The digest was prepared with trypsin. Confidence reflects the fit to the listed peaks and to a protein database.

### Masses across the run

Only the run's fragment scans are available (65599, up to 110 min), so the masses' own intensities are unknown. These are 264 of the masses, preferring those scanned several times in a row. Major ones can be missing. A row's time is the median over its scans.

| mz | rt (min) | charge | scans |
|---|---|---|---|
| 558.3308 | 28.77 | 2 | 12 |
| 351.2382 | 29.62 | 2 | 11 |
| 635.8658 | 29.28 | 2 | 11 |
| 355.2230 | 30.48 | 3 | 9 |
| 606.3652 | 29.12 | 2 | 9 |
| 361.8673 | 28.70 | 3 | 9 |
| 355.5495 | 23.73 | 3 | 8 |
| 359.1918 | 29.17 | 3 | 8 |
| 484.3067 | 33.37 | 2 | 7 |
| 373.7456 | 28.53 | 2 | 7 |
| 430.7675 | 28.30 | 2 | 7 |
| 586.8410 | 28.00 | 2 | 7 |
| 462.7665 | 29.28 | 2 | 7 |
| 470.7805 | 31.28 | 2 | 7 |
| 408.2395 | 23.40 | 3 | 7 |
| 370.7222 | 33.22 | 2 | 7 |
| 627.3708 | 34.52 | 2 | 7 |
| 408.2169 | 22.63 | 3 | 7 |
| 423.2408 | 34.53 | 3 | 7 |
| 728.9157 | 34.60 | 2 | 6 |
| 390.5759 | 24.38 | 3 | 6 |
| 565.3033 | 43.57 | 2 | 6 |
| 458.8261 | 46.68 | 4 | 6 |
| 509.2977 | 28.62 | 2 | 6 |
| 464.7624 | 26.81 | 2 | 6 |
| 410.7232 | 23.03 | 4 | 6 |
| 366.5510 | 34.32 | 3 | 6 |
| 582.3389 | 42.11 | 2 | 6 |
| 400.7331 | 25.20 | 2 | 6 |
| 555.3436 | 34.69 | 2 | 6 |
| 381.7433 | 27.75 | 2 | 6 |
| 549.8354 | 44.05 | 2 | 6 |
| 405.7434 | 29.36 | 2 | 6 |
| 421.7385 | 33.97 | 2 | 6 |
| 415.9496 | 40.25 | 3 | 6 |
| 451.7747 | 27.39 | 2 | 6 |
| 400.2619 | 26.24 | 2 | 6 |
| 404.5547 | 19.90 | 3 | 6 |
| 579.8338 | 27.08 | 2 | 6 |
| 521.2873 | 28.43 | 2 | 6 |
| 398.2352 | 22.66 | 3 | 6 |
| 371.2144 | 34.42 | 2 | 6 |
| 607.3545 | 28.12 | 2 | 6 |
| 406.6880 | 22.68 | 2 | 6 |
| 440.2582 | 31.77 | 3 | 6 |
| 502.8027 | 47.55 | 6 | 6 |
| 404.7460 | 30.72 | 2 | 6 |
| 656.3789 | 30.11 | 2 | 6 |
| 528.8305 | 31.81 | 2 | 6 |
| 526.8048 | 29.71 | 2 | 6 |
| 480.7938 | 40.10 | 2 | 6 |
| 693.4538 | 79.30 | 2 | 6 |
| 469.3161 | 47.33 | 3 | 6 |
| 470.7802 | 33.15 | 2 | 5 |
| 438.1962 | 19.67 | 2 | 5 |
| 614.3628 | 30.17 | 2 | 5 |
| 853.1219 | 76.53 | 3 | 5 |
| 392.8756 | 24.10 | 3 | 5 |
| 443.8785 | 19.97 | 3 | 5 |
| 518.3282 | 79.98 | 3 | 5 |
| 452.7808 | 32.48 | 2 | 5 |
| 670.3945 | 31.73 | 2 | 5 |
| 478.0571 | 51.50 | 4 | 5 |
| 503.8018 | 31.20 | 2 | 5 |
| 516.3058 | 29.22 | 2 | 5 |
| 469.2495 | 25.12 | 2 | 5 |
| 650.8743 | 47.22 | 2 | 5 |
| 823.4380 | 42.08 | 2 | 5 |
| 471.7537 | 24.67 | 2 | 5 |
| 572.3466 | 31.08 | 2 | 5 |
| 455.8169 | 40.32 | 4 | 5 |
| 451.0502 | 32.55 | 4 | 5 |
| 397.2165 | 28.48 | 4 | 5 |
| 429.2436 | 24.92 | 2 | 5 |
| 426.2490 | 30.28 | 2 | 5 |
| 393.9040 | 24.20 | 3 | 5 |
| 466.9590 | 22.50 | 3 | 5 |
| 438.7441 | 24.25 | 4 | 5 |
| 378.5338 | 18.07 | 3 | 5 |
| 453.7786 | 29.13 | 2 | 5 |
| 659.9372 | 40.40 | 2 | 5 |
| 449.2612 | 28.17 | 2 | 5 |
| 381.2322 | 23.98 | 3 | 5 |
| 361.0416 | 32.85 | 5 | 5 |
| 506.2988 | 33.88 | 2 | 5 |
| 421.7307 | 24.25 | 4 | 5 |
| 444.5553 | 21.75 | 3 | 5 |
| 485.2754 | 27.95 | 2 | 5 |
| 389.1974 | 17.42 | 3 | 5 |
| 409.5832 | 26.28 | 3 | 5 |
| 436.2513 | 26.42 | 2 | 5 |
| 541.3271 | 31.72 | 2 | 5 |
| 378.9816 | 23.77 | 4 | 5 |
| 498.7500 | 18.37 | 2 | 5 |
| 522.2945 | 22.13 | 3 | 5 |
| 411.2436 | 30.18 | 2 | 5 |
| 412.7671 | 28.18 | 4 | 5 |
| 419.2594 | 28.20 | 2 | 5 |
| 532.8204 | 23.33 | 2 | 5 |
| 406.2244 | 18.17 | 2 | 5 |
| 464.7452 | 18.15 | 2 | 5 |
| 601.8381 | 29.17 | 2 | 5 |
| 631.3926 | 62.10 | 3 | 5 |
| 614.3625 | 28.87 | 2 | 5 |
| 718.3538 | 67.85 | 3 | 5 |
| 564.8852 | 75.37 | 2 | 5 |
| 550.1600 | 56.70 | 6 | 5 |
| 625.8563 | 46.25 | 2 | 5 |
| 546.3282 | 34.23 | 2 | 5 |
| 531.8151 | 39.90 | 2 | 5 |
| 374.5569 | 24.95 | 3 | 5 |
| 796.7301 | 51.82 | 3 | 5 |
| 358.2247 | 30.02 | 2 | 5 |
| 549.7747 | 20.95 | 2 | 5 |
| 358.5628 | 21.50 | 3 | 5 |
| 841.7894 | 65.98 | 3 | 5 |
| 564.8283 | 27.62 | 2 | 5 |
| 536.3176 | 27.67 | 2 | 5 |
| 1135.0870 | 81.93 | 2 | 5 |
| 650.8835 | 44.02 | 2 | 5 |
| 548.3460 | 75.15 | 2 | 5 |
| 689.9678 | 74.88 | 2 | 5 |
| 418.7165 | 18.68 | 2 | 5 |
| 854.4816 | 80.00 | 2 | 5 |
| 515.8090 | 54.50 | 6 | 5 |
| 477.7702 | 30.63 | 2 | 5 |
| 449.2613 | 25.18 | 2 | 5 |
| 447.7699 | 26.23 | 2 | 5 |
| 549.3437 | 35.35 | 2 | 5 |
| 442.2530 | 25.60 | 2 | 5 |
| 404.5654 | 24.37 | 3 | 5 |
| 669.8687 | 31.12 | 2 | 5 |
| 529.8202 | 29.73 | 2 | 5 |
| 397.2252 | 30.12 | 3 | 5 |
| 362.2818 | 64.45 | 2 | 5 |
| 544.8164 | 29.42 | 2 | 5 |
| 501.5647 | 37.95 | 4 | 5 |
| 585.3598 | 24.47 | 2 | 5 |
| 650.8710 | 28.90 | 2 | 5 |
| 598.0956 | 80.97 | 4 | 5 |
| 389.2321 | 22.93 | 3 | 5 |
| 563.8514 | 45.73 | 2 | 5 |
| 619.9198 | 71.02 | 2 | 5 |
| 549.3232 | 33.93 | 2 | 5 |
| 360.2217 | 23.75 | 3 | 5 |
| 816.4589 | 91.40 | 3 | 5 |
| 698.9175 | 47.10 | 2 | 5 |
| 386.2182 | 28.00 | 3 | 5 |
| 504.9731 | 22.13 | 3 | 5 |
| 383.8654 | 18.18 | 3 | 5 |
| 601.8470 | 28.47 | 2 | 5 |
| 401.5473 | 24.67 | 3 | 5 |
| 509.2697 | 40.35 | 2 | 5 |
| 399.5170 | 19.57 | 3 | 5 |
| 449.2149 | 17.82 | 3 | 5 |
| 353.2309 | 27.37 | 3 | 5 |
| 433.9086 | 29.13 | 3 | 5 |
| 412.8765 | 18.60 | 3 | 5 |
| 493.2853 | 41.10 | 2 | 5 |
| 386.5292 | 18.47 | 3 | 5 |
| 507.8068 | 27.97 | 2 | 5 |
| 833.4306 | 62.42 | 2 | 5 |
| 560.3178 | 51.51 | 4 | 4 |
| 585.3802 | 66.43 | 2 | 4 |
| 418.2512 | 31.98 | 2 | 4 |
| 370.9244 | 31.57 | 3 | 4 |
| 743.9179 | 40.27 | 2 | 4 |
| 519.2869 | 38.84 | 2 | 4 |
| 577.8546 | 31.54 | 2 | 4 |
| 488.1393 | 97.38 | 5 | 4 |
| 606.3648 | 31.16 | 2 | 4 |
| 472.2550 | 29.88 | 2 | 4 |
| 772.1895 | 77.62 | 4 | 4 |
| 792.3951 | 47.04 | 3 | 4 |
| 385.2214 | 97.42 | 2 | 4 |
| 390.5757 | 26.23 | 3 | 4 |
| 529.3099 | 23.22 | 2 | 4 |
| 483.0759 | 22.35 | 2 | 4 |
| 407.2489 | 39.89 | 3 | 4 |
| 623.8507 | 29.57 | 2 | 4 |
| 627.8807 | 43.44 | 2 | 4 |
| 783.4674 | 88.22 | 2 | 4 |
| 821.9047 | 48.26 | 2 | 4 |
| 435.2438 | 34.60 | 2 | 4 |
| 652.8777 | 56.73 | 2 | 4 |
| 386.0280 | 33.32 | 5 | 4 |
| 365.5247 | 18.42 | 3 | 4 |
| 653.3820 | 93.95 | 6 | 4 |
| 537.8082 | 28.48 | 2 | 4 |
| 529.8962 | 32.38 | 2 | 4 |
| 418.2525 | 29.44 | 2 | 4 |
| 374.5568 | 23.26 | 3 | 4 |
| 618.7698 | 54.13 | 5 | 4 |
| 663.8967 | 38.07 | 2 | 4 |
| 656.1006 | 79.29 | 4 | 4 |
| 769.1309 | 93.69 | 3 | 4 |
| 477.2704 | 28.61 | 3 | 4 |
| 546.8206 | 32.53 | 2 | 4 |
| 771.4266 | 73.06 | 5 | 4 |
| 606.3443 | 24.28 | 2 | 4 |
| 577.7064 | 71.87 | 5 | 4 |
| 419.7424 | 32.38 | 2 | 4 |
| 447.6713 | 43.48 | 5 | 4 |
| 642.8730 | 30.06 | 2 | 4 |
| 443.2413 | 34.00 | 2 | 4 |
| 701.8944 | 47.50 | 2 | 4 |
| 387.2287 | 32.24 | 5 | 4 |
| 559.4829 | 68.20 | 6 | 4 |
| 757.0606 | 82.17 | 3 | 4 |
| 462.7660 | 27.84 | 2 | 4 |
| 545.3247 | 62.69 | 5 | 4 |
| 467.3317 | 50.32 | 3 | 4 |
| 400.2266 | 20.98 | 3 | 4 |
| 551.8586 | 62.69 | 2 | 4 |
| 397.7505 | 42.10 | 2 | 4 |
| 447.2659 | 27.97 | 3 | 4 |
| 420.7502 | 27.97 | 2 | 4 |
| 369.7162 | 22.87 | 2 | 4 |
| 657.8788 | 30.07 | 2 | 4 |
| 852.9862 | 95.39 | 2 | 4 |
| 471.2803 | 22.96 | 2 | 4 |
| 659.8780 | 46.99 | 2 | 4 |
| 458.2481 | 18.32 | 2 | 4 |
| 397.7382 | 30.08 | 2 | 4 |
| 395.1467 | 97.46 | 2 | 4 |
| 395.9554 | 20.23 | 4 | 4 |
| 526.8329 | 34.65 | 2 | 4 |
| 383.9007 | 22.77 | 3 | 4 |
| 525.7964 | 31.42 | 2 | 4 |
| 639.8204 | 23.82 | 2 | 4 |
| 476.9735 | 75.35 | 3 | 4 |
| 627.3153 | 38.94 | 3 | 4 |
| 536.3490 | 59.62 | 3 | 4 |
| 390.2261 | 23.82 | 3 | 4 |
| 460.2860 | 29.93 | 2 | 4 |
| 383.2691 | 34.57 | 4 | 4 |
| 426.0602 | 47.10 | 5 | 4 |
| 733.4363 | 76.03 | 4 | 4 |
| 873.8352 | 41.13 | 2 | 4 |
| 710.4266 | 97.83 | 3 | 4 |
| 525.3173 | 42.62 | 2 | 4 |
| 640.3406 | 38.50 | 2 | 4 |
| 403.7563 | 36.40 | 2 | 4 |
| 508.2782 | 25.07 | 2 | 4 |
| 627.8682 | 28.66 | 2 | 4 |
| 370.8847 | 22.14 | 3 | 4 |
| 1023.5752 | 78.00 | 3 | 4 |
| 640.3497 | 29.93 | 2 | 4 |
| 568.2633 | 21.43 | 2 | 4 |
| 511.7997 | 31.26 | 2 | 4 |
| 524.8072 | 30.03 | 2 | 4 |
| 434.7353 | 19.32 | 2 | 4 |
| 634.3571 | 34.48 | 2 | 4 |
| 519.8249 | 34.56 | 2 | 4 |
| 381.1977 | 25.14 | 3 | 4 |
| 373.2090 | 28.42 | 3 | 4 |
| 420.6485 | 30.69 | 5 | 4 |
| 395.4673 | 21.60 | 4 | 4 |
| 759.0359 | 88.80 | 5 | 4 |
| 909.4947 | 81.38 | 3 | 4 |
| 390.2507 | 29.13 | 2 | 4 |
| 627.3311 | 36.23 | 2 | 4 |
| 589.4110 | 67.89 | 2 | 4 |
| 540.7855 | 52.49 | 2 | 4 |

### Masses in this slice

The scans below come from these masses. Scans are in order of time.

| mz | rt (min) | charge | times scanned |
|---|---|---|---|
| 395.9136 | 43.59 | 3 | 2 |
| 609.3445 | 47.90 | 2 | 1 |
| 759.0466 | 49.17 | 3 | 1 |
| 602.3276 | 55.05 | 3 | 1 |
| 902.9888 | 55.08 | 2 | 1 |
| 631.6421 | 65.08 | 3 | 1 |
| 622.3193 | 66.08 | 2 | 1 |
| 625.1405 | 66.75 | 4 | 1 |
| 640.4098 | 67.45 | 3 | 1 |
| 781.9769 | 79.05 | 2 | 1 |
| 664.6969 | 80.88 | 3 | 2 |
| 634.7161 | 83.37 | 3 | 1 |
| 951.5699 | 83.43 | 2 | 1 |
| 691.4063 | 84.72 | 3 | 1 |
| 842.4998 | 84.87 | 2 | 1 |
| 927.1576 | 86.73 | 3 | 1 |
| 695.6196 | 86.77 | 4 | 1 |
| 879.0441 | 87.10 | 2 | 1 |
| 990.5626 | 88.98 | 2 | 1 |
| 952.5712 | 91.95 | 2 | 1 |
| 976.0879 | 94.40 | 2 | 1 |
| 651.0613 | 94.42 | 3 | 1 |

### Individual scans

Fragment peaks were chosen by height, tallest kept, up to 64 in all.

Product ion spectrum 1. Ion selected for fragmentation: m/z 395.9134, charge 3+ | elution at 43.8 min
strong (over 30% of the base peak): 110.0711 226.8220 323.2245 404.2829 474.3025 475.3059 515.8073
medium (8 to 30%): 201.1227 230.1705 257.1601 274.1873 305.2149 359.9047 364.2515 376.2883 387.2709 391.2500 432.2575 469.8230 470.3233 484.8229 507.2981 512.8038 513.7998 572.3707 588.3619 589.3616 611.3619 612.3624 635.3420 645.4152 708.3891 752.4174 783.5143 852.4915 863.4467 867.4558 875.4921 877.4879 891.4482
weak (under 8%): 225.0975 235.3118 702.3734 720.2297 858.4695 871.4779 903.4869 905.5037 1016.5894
Identified fragments: no assignments
Possible identities: no peptide assigned

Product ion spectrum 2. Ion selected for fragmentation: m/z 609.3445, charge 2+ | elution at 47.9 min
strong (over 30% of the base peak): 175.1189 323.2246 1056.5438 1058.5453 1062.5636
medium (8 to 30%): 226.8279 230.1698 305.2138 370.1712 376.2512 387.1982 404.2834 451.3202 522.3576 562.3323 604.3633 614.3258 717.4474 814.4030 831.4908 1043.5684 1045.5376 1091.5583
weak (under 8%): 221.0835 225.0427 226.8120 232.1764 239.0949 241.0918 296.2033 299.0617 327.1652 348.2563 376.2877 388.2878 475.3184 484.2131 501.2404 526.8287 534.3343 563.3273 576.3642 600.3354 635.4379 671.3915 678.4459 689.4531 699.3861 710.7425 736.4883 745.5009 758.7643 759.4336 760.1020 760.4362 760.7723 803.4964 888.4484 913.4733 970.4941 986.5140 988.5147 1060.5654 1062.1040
Identified fragments:
mz,ion
175.1189,y(1)+ +R
387.1982,y(3)+ +PD
501.2404,y(4)+ +N
614.3258,y(5)+ +L
814.4030,y(7)+ +AE
404.2834,b(1)+ +(+304.21)-V
475.3184,b(2)+ +A
604.3633,b(3)+ +E
717.4474,b(4)+ +L
831.4908,b(5)+ +N
1043.5684,b(7)+ +PD
370.1712,y(3)-NH3+
484.2131,y(4)-NH3+
376.2877,a(1)+
576.3642,a(3)+
689.4531,a(4)+
803.4964,a(5)+
600.3354,p-H2O++
305.2138,intact tag
Possible identities:
* (+304.21)-VAELNPDR, 99%

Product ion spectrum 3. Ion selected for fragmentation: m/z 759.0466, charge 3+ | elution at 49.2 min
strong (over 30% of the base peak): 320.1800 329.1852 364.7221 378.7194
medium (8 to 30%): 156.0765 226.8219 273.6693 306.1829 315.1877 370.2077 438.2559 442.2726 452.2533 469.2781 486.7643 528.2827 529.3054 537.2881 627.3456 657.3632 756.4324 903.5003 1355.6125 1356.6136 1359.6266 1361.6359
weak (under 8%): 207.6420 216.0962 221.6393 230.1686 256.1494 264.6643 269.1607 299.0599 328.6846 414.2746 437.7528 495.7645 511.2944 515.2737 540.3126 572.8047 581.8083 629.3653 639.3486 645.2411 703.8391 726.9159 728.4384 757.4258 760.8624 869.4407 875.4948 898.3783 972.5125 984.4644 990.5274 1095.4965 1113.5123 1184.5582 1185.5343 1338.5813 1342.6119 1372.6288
Identified fragments:
mz,ion
156.0765,y(1)+ +H
269.1607,y(2)+ +I
370.2077,y(3)+ +T
469.2781,y(4)+ +V
540.3126,y(5)+ +A
627.3456,y(6)+ +S
869.4407,y(8)+ +NQ
984.4644,y(9)+ +D
1113.5123,y(10)+ +E
1184.5582,y(11)+ +A
1372.6288,y(13)+ +ST
442.2726,b(1)+ +(+304.21)-H
221.6393,b(1)++
529.3054,b(2)+ +S
657.3632,b(3)+ +Q
329.1852,b(3)++
756.4324,b(4)+ +V
378.7194,b(4)++
903.5003,b(5)+ +F
452.2533,b(5)++
990.5274,b(6)+ +S
495.7645,b(6)++
581.8083,b(8)++ +TA
703.8391,b(10)++ +ED
760.8624,b(11)++ +N
1095.4965,y(10)-H2O+
1355.6125,y(13)-NH3+
511.2944,b(2)-H2O+
256.1494,b(2)-H2O++
639.3486,b(3)-H2O+
320.1800,b(3)-H2O++
972.5125,b(6)-H2O+
486.7643,b(6)-H2O++
537.2881,b(7)-H2O++
572.8047,b(8)-H2O++
414.2746,a(1)+
629.3653,a(3)+
728.4384,a(4)+
216.0962,SQ internal
1356.6136,y(13)-NH3+ isotope
Possible identities:
* (+304.21)-HSQVFSTAEDNQSAVTIH, 99%

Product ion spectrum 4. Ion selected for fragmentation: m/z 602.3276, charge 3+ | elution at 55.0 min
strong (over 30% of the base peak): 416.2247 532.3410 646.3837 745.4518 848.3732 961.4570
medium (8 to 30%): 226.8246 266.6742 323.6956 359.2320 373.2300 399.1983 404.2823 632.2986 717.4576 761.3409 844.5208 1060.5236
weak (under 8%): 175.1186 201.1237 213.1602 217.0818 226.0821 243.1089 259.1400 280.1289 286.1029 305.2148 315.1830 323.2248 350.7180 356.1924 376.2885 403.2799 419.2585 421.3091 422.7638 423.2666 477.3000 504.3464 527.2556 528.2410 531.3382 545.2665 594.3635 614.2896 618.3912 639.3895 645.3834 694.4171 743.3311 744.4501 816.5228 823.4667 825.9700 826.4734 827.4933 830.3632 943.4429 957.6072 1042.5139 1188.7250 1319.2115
Identified fragments:
mz,ion
175.1186,y(1)+ +R
416.2247,y(4)+ +PGS
545.2665,y(5)+ +E
632.2986,y(6)+ +S
761.3409,y(7)+ +E
848.3732,y(8)+ +S
961.4570,y(9)+ +I
1060.5236,y(10)+ +V
404.2823,b(1)+ +(+304.21)-V
532.3410,b(2)+ +Q
646.3837,b(3)+ +N
745.4518,b(4)+ +V
844.5208,b(5)+ +V
957.6072,b(6)+ +I
399.1983,y(4)-NH3+
527.2556,y(5)-H2O+
528.2410,y(5)-NH3+
614.2896,y(6)-H2O+
743.3311,y(7)-H2O+
830.3632,y(8)-H2O+
943.4429,y(9)-H2O+
1042.5139,y(10)-H2O+
827.4933,b(5)-NH3+
376.2885,a(1)+
504.3464,a(2)+
618.3912,a(3)+
717.4576,a(4)+
816.5228,a(5)+
201.1237,IS internal
213.1602,VI internal
217.0818,SE internal
243.1089,QN internal
305.2148,intact tag
Possible identities:
* (+304.21)-VQNVVISESEPGSR, 99%

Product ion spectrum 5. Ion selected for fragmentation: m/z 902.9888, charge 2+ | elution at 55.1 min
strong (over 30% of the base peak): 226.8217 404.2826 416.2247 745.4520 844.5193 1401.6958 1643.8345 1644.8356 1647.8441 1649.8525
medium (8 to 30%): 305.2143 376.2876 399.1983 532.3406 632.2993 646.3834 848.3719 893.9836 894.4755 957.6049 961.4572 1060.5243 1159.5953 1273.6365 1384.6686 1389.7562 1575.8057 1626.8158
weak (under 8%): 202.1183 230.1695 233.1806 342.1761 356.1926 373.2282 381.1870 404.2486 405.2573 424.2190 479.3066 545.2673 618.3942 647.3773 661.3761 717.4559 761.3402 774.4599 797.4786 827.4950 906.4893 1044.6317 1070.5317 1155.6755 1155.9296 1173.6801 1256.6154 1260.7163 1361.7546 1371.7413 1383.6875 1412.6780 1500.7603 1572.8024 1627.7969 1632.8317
The same neutral mass as scan 4, in a different charge state and at about the same time. The peaks in common include scan 4's b(6)+, y(4)+, y(5)+, y(6)+, y(7)+, y(8)+, y(9)+ and y(10)+.
Identified fragments:
mz,ion
416.2247,y(4)+
545.2673,y(5)+ +E
632.2993,y(6)+ +S
761.3402,y(7)+ +E
848.3719,y(8)+ +S
961.4572,y(9)+ +I
1060.5243,y(10)+ +V
1159.5953,y(11)+ +V
1273.6365,y(12)+ +N
1401.6958,y(13)+ +Q
404.2826,b(1)+ +(+304.21)-V
532.3406,b(2)+ +Q
646.3834,b(3)+ +N
745.4520,b(4)+ +V
844.5193,b(5)+ +V
957.6049,b(6)+ +I
1044.6317,b(7)+ +S
1173.6801,b(8)+ +E
1260.7163,b(9)+ +S
1389.7562,b(10)+ +E
399.1983,y(4)-NH3+
1256.6154,y(12)-NH3+
1383.6875,y(13)-H2O+
1384.6686,y(13)-NH3+
827.4950,b(5)-NH3+
1155.6755,b(8)-H2O+
1371.7413,b(10)-H2O+
376.2876,a(1)+
618.3942,a(3)+
717.4559,a(4)+
1361.7546,a(10)+
893.9836,p-H2O++
894.4755,p-NH3++
342.1761,QNV internal
305.2143,intact tag
Possible identities:
* (+304.21)-VQNVVISESEPGSR, 99%

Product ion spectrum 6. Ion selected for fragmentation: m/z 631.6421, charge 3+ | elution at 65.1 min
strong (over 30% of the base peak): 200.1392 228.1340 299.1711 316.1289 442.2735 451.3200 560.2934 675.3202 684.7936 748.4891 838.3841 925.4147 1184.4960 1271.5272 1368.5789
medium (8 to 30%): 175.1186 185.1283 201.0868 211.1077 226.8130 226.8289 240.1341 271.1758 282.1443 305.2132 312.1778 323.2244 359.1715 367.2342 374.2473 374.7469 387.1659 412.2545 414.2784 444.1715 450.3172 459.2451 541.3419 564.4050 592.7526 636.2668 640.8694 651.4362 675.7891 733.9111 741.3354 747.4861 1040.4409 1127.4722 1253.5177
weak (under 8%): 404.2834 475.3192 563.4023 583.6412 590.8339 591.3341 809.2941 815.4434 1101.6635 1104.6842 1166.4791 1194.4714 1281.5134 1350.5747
Identified fragments:
mz,ion
175.1186,y(1)+ +R
312.1778,y(2)+ +H
459.2451,y(3)+ +F
560.2934,y(4)+ +T
675.3202,y(5)+ +D
838.3841,y(6)+ +Y
925.4147,y(7)+ +S
1040.4409,y(8)+ +D
1127.4722,y(9)+ +S
1184.4960,y(10)+ +G
592.7526,y(10)++
1271.5272,y(11)+ +S
636.2668,y(11)++
1368.5789,y(12)+ +P
684.7936,y(12)++
741.3354,y(13)++ +L
228.1340,b(2)+ +NL
299.1711,b(3)+ +A
412.2545,b(4)+ +L
1166.4791,y(10)-H2O+
1253.5177,y(11)-H2O+
1350.5747,y(12)-H2O+
675.7891,y(12)-H2O++
211.1077,b(2)-NH3+
282.1443,b(3)-NH3+
200.1392,a(2)+
271.1758,a(3)+
185.1283,LA internal
444.1715,PSGSD internal
Possible identities:
* NLALLPSGSDSYDTFHR, 99%

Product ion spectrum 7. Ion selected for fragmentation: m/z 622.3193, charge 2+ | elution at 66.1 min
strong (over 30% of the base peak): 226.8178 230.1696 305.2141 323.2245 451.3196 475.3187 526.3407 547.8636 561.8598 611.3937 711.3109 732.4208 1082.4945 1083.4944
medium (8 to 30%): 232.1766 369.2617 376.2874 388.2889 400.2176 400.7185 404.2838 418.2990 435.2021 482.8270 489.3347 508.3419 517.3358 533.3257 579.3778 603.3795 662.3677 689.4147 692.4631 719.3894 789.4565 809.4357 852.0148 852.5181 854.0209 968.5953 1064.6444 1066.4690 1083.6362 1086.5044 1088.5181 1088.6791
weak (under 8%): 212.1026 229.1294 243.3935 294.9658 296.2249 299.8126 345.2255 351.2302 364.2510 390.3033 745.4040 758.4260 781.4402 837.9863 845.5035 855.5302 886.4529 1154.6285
Identified fragments:
mz,ion
435.2021,y(3)+ +MER
711.3109,y(5)+ +FE
418.2990,b(1)+ +(+304.21)-L
533.3257,b(2)+ +D
809.4357,b(4)+ +FE
390.3033,a(1)+
781.4402,a(4)+
305.2141,intact tag
Possible identities:
* (+304.21)-LDFEMER, 65%

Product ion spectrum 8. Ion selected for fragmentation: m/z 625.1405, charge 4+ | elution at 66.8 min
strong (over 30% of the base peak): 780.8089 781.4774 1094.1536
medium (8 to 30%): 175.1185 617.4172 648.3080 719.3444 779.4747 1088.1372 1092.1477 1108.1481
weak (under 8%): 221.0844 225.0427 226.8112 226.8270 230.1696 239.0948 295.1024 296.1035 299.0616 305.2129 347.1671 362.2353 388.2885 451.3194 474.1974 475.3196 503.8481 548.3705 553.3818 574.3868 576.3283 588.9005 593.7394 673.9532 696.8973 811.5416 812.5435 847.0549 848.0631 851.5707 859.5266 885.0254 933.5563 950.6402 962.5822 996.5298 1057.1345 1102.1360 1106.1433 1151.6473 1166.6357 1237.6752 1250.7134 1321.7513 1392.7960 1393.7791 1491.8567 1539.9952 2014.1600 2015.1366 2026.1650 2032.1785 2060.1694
Identified fragments:
mz,ion
175.1185,y(1)+ +R
347.1671,y(3)+ +GD
648.3080,y(6)+ +PGF
719.3444,y(7)+ +A
1151.6473,y(8)+ +K(+304.21)
576.3283,y(8)++
1250.7134,y(9)+ +V
1321.7513,y(10)+ +A
1392.7960,y(11)+ +A
696.8973,y(11)++
1491.8567,y(12)+ +V
962.5822,y(13)++ +K(+304.21)
362.2353,b(1)+ +(+304.21)-G
475.3196,b(2)+ +I
574.3868,b(3)+ +V
503.8481,b(4)++ +K(+304.21)
553.3818,b(5)++ +V
588.9005,b(6)++ +A
673.9532,b(8)++ +AV
593.7394,b(9)+++ +K(+304.21)
617.4172,b(10)+++ +A
474.1974,PGFGD internal
305.2129,intact tag
Possible identities:
* (+304.21)-GIVK(+304.21)VAAVK(+304.21)APGFGDR, 99%

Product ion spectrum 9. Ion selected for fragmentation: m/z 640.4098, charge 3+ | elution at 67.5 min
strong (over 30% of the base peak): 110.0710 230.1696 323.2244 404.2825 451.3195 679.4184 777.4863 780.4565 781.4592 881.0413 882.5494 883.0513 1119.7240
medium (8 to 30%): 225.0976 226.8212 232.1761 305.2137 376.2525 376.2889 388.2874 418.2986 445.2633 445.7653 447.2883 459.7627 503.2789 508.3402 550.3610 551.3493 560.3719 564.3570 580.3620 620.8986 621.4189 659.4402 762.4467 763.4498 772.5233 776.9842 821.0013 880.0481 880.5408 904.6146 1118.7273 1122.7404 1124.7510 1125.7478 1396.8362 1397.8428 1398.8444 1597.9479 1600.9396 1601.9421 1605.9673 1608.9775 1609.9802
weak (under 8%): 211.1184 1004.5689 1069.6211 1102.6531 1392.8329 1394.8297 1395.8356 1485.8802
Identified fragments:
mz,ion
451.3195,y(1)+ +K(+304.21)
580.3620,y(2)+ +E
1069.6211,y(6)+
418.2986,b(1)+ +(+304.21)-L
564.3570,b(4)++ +K(+304.21)NY
620.8986,b(5)++ +L
305.2137,intact tag
Possible identities:
* (+304.21)-LK(+304.21)NYLVEK(+304.21), 90%

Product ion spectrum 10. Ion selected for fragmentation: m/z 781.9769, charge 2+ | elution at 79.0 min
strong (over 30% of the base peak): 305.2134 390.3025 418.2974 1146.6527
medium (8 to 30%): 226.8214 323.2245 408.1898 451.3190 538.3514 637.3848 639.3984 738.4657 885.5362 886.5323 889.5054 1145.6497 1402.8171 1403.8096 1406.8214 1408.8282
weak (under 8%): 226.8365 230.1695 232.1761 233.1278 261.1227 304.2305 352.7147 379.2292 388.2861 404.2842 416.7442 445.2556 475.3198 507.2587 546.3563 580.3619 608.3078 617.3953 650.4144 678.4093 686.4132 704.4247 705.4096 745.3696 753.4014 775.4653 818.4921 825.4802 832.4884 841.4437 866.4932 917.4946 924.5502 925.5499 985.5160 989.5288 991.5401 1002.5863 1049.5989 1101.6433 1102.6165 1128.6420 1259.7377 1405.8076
Identified fragments:
mz,ion
451.3190,y(1)+ +K(+304.21)
538.3514,y(2)+ +S
639.3984,y(3)+ +T
738.4657,y(4)+ +V
885.5362,y(5)+ +F
1145.6497,y(7)+ +PY
418.2974,b(1)+ +(+304.21)-I
678.4093,b(3)+ +PY
825.4802,b(4)+ +F
924.5502,b(5)+ +V
390.3025,a(1)+
650.4144,a(3)+
233.1278,PY-CO internal
261.1227,PY internal
408.1898,PYF internal
507.2587,PYFV internal
608.3078,PYFVT internal
305.2134,intact tag
886.5323,y(5)+ isotope
Possible identities:
* (+304.21)-IPYFVTSK(+304.21), 99%

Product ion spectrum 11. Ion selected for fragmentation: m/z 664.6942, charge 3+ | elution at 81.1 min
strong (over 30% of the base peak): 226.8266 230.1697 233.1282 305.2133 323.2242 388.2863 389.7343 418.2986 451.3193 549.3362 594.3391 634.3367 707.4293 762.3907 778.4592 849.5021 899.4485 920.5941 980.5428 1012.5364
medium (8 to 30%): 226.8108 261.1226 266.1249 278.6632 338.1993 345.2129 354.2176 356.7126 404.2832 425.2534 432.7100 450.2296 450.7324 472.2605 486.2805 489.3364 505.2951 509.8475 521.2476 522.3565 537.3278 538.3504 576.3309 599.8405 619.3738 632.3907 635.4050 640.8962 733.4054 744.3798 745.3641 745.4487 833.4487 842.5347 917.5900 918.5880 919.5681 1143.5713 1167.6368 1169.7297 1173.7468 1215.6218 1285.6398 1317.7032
Identified fragments:
mz,ion
521.2476,y(4)+
634.3367,y(5)+ +I
762.3907,y(6)+ +Q
899.4485,y(7)+ +H
450.2296,y(7)++
1012.5364,y(8)+ +I
1143.5713,y(9)+ +M
1285.6398,y(11)+ +AA
594.3391,b(3)+ +(+304.21)-STT
707.4293,b(4)+ +L
778.4592,b(5)+ +A
849.5021,b(6)+ +A
980.5428,b(7)+ +M
744.3798,y(6)-H2O+
745.3641,y(6)-NH3+
576.3309,b(3)-H2O+
305.2133,intact tag
Possible identities:
* (+304.21)-STTLAAMIHQINMTR, 99%

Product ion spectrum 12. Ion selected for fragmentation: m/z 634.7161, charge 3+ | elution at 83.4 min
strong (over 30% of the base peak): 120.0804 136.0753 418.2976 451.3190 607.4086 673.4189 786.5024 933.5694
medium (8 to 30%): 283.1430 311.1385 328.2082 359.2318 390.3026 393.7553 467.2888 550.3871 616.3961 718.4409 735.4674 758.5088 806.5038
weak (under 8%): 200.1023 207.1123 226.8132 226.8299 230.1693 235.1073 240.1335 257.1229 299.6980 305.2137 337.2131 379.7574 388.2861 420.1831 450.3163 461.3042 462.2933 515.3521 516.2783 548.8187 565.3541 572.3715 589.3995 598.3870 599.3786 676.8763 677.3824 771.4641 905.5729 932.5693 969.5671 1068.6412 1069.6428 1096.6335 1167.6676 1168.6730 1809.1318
Identified fragments:
mz,ion
451.3190,y(1)+ +K(+304.21)
550.3871,y(2)+ +V
607.4086,y(3)+ +G
735.4674,y(4)+ +Q
806.5038,y(5)+ +A
969.5671,y(6)+ +Y
418.2976,b(1)+ +(+304.21)-L
515.3521,b(2)+ +P
616.3961,b(3)+ +T
673.4189,b(4)+ +G
786.5024,b(5)+ +I
933.5694,b(6)+ +F
1096.6335,b(7)+ +Y
1167.6676,b(8)+ +A
589.3995,y(3)-H2O+
718.4409,y(4)-NH3+
598.3870,b(3)-H2O+
390.3026,a(1)+
758.5088,a(5)+
905.5729,a(6)+
1068.6412,a(7)+
200.1023,AQ internal
207.1123,YA-CO internal
235.1073,YA internal
257.1229,AQG internal
283.1430,FY-CO internal
311.1385,FY internal
516.2783,PTGIF internal
120.0804,imm F
136.0753,imm Y
305.2137,intact tag
1069.6428,a(7)+ isotope
1168.6730,b(8)+ isotope
Possible identities:
* (+304.21)-LPTGIFYAQGVK(+304.21), 99%

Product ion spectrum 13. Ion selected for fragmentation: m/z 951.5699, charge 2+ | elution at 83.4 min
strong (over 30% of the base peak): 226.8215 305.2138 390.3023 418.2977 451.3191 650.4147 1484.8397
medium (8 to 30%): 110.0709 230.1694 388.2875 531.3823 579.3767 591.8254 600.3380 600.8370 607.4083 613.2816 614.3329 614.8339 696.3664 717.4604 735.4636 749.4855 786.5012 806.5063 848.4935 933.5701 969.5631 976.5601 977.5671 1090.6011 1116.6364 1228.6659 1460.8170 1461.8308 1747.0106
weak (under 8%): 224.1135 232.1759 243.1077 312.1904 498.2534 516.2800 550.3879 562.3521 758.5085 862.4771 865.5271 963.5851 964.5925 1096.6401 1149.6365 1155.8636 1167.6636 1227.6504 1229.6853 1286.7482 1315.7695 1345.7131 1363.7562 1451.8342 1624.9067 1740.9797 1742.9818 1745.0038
Same neutral mass as scan 12, in a different charge state and at about the same time. The peaks in common include that scan's b(7)+, b(8)+, y(1)+, y(2)+, y(3)+, y(4)+, y(5)+ and y(6)+.
Identified fragments:
mz,ion
451.3191,y(1)+ +K(+304.21)
550.3879,y(2)+ +V
607.4083,y(3)+ +G
735.4636,y(4)+ +Q
806.5063,y(5)+ +A
969.5631,y(6)+ +Y
1116.6364,y(7)+ +F
1286.7482,y(9)+ +GI
1484.8397,y(11)+ +PT
418.2977,b(1)+ +(+304.21)-L
786.5012,b(5)+
933.5701,b(6)+ +F
1096.6401,b(7)+ +Y
1167.6636,b(8)+ +A
1451.8342,b(11)+ +QGV
717.4604,y(4)-H2O+
390.3023,a(1)+
758.5085,a(5)+
516.2800,PTGIF internal
305.2138,intact tag
Possible identities:
* (+304.21)-LPTGIFYAQGVK(+304.21), 99%

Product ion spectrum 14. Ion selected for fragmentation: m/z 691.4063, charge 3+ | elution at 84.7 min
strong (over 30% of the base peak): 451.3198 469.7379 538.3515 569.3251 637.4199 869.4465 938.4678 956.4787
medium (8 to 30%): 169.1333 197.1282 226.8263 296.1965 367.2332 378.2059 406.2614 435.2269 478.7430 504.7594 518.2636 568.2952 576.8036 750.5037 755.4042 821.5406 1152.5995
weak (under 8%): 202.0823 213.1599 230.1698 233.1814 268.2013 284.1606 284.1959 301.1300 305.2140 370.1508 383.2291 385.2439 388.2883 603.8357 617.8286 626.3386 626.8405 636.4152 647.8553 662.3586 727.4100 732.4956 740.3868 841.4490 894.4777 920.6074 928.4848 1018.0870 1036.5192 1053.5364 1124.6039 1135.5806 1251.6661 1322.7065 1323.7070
Identified fragments:
mz,ion
451.3198,y(1)+ +K(+304.21)
538.3515,y(2)+ +S
637.4199,y(3)+ +V
750.5037,y(4)+ +I
821.5406,y(5)+ +A
920.6074,y(6)+ +V
406.2614,b(1)+ +(+304.21)-T
569.3251,b(2)+ +Y
755.4042,b(3)+ +W
869.4465,b(4)+ +N
956.4787,b(5)+ +S
1053.5364,b(6)+ +P
1152.5995,b(7)+ +V
1251.6661,b(8)+ +V
1322.7065,b(9)+ +A
732.4956,y(4)-H2O+
938.4678,b(5)-H2O+
1135.5806,b(7)-NH3+
727.4100,a(3)+
841.4490,a(4)+
928.4848,a(5)+
1124.6039,a(7)+
169.1333,PV-CO internal
197.1282,PV internal
202.0823,NS internal
213.1599,IV internal
284.1606,SPV internal
284.1959,VAI internal
296.1965,PVV internal
301.1300,WN internal
367.2332,PVVA internal
383.2291,SPVV internal
305.2140,intact tag
1323.7070,b(9)+ isotope
Possible identities:
* (+304.21)-TYWNSPVVAIVSK(+304.21), 99%

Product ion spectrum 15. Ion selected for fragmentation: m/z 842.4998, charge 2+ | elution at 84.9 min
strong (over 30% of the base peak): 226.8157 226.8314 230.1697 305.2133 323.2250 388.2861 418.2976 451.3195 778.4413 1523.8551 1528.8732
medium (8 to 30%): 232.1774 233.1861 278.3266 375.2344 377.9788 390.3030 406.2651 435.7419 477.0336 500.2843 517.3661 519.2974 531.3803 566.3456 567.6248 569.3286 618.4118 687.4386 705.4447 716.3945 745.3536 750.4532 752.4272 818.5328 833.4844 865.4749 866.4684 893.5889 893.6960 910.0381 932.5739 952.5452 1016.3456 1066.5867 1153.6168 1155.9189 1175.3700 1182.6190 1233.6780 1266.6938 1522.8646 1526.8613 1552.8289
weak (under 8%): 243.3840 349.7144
Identified fragments:
mz,ion
451.3195,y(1)+ +K(+304.21)
566.3456,y(2)+ +D
752.4272,y(3)+ +W
866.4684,y(4)+ +N
1066.5867,y(6)+ +SL
1153.6168,y(7)+ +S
1266.6938,y(8)+ +L
418.2976,b(1)+ +(+304.21)-L
531.3803,b(2)+ +L
618.4118,b(3)+ +S
705.4447,b(4)+ +S
818.5328,b(5)+ +L
932.5739,b(6)+ +N
1233.6780,b(8)+ +WD
687.4386,b(4)-H2O+
390.3030,a(1)+
305.2133,intact tag
Possible identities:
* (+304.21)-LLSSLNWDK(+304.21), 99%

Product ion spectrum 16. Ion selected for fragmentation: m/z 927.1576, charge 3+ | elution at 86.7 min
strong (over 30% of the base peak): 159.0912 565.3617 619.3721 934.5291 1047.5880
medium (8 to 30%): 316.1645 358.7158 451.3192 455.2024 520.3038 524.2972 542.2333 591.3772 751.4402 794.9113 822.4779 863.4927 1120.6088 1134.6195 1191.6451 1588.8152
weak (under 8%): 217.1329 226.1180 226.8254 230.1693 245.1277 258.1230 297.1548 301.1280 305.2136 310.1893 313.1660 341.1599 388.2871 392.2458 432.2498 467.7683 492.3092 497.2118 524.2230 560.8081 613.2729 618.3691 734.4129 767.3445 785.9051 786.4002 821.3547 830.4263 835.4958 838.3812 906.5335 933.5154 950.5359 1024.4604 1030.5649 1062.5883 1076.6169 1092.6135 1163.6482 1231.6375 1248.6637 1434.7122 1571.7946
Identified fragments:
mz,ion
451.3192,y(1)+ +K(+304.21)
565.3617,y(2)+ +N
751.4402,y(3)+ +W
822.4779,y(4)+ +A
950.5359,y(5)+ +Q
1047.5880,y(6)+ +P
524.2972,y(6)++
1134.6195,y(7)+ +S
1248.6637,y(8)+ +N
1588.8152,y(11)+ +PGW
794.9113,y(11)++
830.4263,y(12)++ +A
392.2458,b(1)+ +(+304.21)-S
520.3038,b(2)+ +Q
619.3721,b(3)+ +V
863.4927,b(5)+ +PF
934.5291,b(6)+ +A
1120.6088,b(7)+ +W
1191.6451,b(8)+ +A
734.4129,y(3)-NH3+
933.5154,y(5)-NH3+
1030.5649,y(6)-NH3+
1231.6375,y(8)-NH3+
1571.7946,y(11)-NH3+
785.9051,y(11)-H2O++
786.4002,y(11)-NH3++
492.3092,a(2)+
591.3772,a(3)+
835.4958,a(5)+
906.5335,a(6)+
1092.6135,a(7)+
1163.6482,a(8)+
217.1329,PF-CO internal
226.1180,PQ internal
245.1277,PF internal
258.1230,AW internal
297.1548,PQA internal
301.1280,WN internal
316.1645,PFA internal
341.1599,PGW internal
455.2024,PGWN internal
542.2333,PGWNS internal
159.0912,imm W
305.2136,intact tag
Possible identities:
* (+304.21)-SQVPFAWAPGWNSPQAWNK(+304.21), 99%

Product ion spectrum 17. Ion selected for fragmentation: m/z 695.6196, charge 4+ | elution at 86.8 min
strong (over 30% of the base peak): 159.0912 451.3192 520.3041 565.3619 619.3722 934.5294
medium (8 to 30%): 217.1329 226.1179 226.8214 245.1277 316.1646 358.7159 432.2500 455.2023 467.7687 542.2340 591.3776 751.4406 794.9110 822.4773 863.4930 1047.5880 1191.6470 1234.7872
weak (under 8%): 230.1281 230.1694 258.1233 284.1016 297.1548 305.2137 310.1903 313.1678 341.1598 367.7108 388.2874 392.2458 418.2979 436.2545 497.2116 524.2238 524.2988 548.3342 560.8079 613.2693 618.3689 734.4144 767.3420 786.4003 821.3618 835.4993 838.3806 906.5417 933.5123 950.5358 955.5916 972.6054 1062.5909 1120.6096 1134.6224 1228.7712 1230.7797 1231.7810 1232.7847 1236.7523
The same neutral mass as scan 16, at another charge and at about the same time. The peaks in common include scan 16's y(2)+, y(3)+, y(4)+, y(5)+, y(6)+, y(6)++, y(7)+ and y(11)++.
Identified fragments:
mz,ion
451.3192,y(1)+ +K(+304.21)
565.3619,y(2)+ +N
751.4406,y(3)+ +W
822.4773,y(4)+ +A
950.5358,y(5)+ +Q
1047.5880,y(6)+ +P
524.2988,y(6)++
1134.6224,y(7)+ +S
794.9110,y(11)++
392.2458,b(1)+ +(+304.21)-S
520.3041,b(2)+ +Q
619.3722,b(3)+ +V
863.4930,b(5)+ +PF
934.5294,b(6)+ +A
1120.6096,b(7)+ +W
1191.6470,b(8)+ +A
548.3342,y(2)-NH3+
734.4144,y(3)-NH3+
367.7108,y(3)-NH3++
933.5123,y(5)-NH3+
786.4003,y(11)-NH3++
591.3776,a(3)+
835.4993,a(5)+
217.1329,PF-CO internal
226.1179,PQ internal
230.1281,AW-CO internal
245.1277,PF internal
258.1233,AW internal
297.1548,PQA internal
316.1646,PFA internal
341.1598,PGW internal
455.2023,PGWN internal
542.2340,PGWNS internal
159.0912,imm W
305.2137,intact tag
Possible identities:
* (+304.21)-SQVPFAWAPGWNSPQAWNK(+304.21), 99%

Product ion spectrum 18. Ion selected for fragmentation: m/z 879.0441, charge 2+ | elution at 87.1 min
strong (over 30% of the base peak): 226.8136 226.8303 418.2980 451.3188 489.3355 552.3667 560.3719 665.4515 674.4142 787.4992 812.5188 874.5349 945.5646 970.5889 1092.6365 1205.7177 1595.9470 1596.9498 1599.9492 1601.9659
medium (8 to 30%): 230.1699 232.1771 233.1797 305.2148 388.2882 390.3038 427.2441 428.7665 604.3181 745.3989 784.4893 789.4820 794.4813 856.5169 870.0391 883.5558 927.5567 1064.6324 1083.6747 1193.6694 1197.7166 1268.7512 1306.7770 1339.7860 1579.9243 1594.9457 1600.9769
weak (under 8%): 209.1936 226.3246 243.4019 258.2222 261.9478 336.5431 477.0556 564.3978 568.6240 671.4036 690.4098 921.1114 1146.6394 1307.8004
Identified fragments:
mz,ion
451.3188,y(1)+ +K(+304.21)
552.3667,y(2)+ +T
665.4515,y(3)+ +I
812.5188,y(4)+ +F
883.5558,y(5)+ +A
970.5889,y(6)+ +S
1083.6747,y(7)+ +L
1197.7166,y(8)+ +N
1268.7512,y(9)+ +A
1339.7860,y(10)+ +A
418.2980,b(1)+ +(+304.21)-L
489.3355,b(2)+ +A
560.3719,b(3)+ +A
674.4142,b(4)+ +N
787.4992,b(5)+ +L
874.5349,b(6)+ +S
945.5646,b(7)+ +A
1092.6365,b(8)+ +F
1205.7177,b(9)+ +I
1306.7770,b(10)+ +T
856.5169,b(6)-H2O+
927.5567,b(7)-H2O+
390.3038,a(1)+
870.0391,p-H2O++
305.2148,intact tag
Possible identities:
* (+304.21)-LAANLSAFITK(+304.21), 99%

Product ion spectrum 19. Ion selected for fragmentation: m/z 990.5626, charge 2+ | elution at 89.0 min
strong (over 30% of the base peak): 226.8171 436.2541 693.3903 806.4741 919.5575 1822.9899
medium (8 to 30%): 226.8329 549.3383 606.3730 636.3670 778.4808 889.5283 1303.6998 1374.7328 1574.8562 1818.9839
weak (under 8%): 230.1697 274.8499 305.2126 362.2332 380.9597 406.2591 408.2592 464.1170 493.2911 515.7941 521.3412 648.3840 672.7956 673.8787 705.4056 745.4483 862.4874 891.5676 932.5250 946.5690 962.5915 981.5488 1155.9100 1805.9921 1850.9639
Identified fragments:
mz,ion
932.5250,y(8)+
1303.6998,y(12)+
1374.7328,y(13)+ +A
1574.8562,y(15)+ +SL
406.2591,b(1)+ +(+304.21)-T
493.2911,b(2)+ +S
606.3730,b(3)+ +L
862.4874,b(6)+ +AGQ
1805.9921,b(15)+
981.5488,p-H2O++
305.2126,intact tag
Possible identities:
* (+304.21)-TSLAGQSVANLFQALR, 90%

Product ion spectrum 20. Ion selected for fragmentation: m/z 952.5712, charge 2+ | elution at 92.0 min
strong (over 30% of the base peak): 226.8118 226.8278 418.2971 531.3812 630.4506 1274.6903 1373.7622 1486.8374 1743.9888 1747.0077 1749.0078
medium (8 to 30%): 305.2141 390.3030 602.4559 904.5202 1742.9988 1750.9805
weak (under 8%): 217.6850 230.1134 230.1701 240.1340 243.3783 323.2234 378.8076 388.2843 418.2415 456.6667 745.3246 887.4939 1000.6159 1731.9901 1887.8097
Identified fragments:
mz,ion
418.2415,y(4)+
904.5202,y(8)+
1274.6903,y(12)+
1373.7622,y(13)+ +V
1486.8374,y(14)+ +I
418.2971,b(1)+ +(+304.21)-I
531.3812,b(2)+ +I
630.4506,b(3)+ +V
1000.6159,b(7)+
887.4939,y(8)-NH3+
390.3030,a(1)+
602.4559,a(3)+
240.1340,PAA internal
305.2141,intact tag
Possible identities:
* (+304.21)-IIVPAAMPYILSGVR, 90%

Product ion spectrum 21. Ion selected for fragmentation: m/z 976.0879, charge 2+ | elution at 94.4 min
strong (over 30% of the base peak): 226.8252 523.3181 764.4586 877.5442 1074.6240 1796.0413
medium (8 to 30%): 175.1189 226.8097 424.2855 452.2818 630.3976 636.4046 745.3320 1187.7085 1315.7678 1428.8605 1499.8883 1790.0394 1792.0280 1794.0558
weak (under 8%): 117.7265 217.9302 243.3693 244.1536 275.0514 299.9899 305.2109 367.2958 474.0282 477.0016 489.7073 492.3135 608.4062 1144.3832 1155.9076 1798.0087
Identified fragments:
mz,ion
175.1189,y(1)+ +R
630.3976,y(6)+
1074.6240,y(10)+
1187.7085,y(11)+ +I
1315.7678,y(12)+ +Q
1428.8605,y(13)+ +I
1499.8883,y(14)+ +A
452.2818,b(1)+ +(+304.21)-F
523.3181,b(2)+ +A
636.4046,b(3)+ +I
764.4586,b(4)+ +Q
877.5442,b(5)+ +I
424.2855,a(1)+
608.4062,a(3)+
305.2109,intact tag
Possible identities:
* (+304.21)-FAIQIPYALGIIATR, 99%

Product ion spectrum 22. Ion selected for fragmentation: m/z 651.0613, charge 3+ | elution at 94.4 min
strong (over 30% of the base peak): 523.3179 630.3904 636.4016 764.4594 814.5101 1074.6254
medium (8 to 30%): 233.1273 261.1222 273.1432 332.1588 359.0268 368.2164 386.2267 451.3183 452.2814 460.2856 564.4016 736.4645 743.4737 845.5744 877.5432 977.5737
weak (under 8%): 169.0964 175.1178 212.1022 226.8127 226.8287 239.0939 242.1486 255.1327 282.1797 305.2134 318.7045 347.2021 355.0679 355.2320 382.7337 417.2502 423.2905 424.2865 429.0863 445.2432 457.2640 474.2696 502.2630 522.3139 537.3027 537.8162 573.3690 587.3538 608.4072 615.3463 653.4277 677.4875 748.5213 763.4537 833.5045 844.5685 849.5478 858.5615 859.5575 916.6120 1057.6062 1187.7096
Same neutral mass as scan 21, at another charge and at about the same time. Shared peaks include that scan's b(2)+, b(3)+, b(4)+, b(5)+, y(1)+, y(6)+, y(10)+ and y(11)+.
Identified fragments:
mz,ion
175.1178,y(1)+ +R
347.2021,y(3)+ +AT
460.2856,y(4)+ +I
573.3690,y(5)+ +I
630.3904,y(6)+ +G
743.4737,y(7)+ +L
814.5101,y(8)+ +A
977.5737,y(9)+ +Y
1074.6254,y(10)+ +P
537.8162,y(10)++
1187.7096,y(11)+ +I
452.2814,b(1)+ +(+304.21)-F
523.3179,b(2)+ +A
636.4016,b(3)+ +I
764.4594,b(4)+ +Q
877.5432,b(5)+ +I
1057.6062,y(10)-NH3+
424.2865,a(1)+
608.4072,a(3)+
736.4645,a(4)+
849.5478,a(5)+
233.1273,PY-CO internal
242.1486,IQ internal
261.1222,PY internal
332.1588,PYA internal
355.2320,IQI internal
445.2432,IPYA internal
502.2630,QIPY internal
615.3463,PYALGI internal
305.2134,intact tag
Possible identities:
* (+304.21)-FAIQIPYALGIIATR, 99%

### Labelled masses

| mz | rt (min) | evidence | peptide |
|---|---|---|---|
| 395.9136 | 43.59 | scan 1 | no label |
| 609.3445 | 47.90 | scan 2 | (+304.21)-VAELNPDR |
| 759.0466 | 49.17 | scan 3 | (+304.21)-HSQVFSTAEDNQSAVTIH |
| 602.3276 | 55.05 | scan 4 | (+304.21)-VQNVVISESEPGSR |
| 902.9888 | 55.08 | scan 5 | (+304.21)-VQNVVISESEPGSR |
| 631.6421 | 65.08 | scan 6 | NLALLPSGSDSYDTFHR |
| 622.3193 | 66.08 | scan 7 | (+304.21)-LDFEMER (uncertain) |
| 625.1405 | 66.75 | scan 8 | (+304.21)-GIVK(+304.21)VAAVK(+304.21)APGFGDR |
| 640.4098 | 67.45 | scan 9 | (+304.21)-LK(+304.21)NYLVEK(+304.21) |
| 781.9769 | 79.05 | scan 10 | (+304.21)-IPYFVTSK(+304.21) |
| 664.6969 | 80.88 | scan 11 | (+304.21)-STTLAAMIHQINMTR |
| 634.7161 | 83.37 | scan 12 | (+304.21)-LPTGIFYAQGVK(+304.21) |
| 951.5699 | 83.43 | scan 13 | (+304.21)-LPTGIFYAQGVK(+304.21) |
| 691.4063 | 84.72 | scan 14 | (+304.21)-TYWNSPVVAIVSK(+304.21) |
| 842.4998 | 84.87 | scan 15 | (+304.21)-LLSSLNWDK(+304.21) |
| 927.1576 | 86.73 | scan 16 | (+304.21)-SQVPFAWAPGWNSPQAWNK(+304.21) |
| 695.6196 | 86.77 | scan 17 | (+304.21)-SQVPFAWAPGWNSPQAWNK(+304.21) |
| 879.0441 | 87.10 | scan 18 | (+304.21)-LAANLSAFITK(+304.21) |
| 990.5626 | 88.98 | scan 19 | (+304.21)-TSLAGQSVANLFQALR |
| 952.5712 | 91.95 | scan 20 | (+304.21)-IIVPAAMPYILSGVR |
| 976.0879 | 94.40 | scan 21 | (+304.21)-FAIQIPYALGIIATR |
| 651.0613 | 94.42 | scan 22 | (+304.21)-FAIQIPYALGIIATR |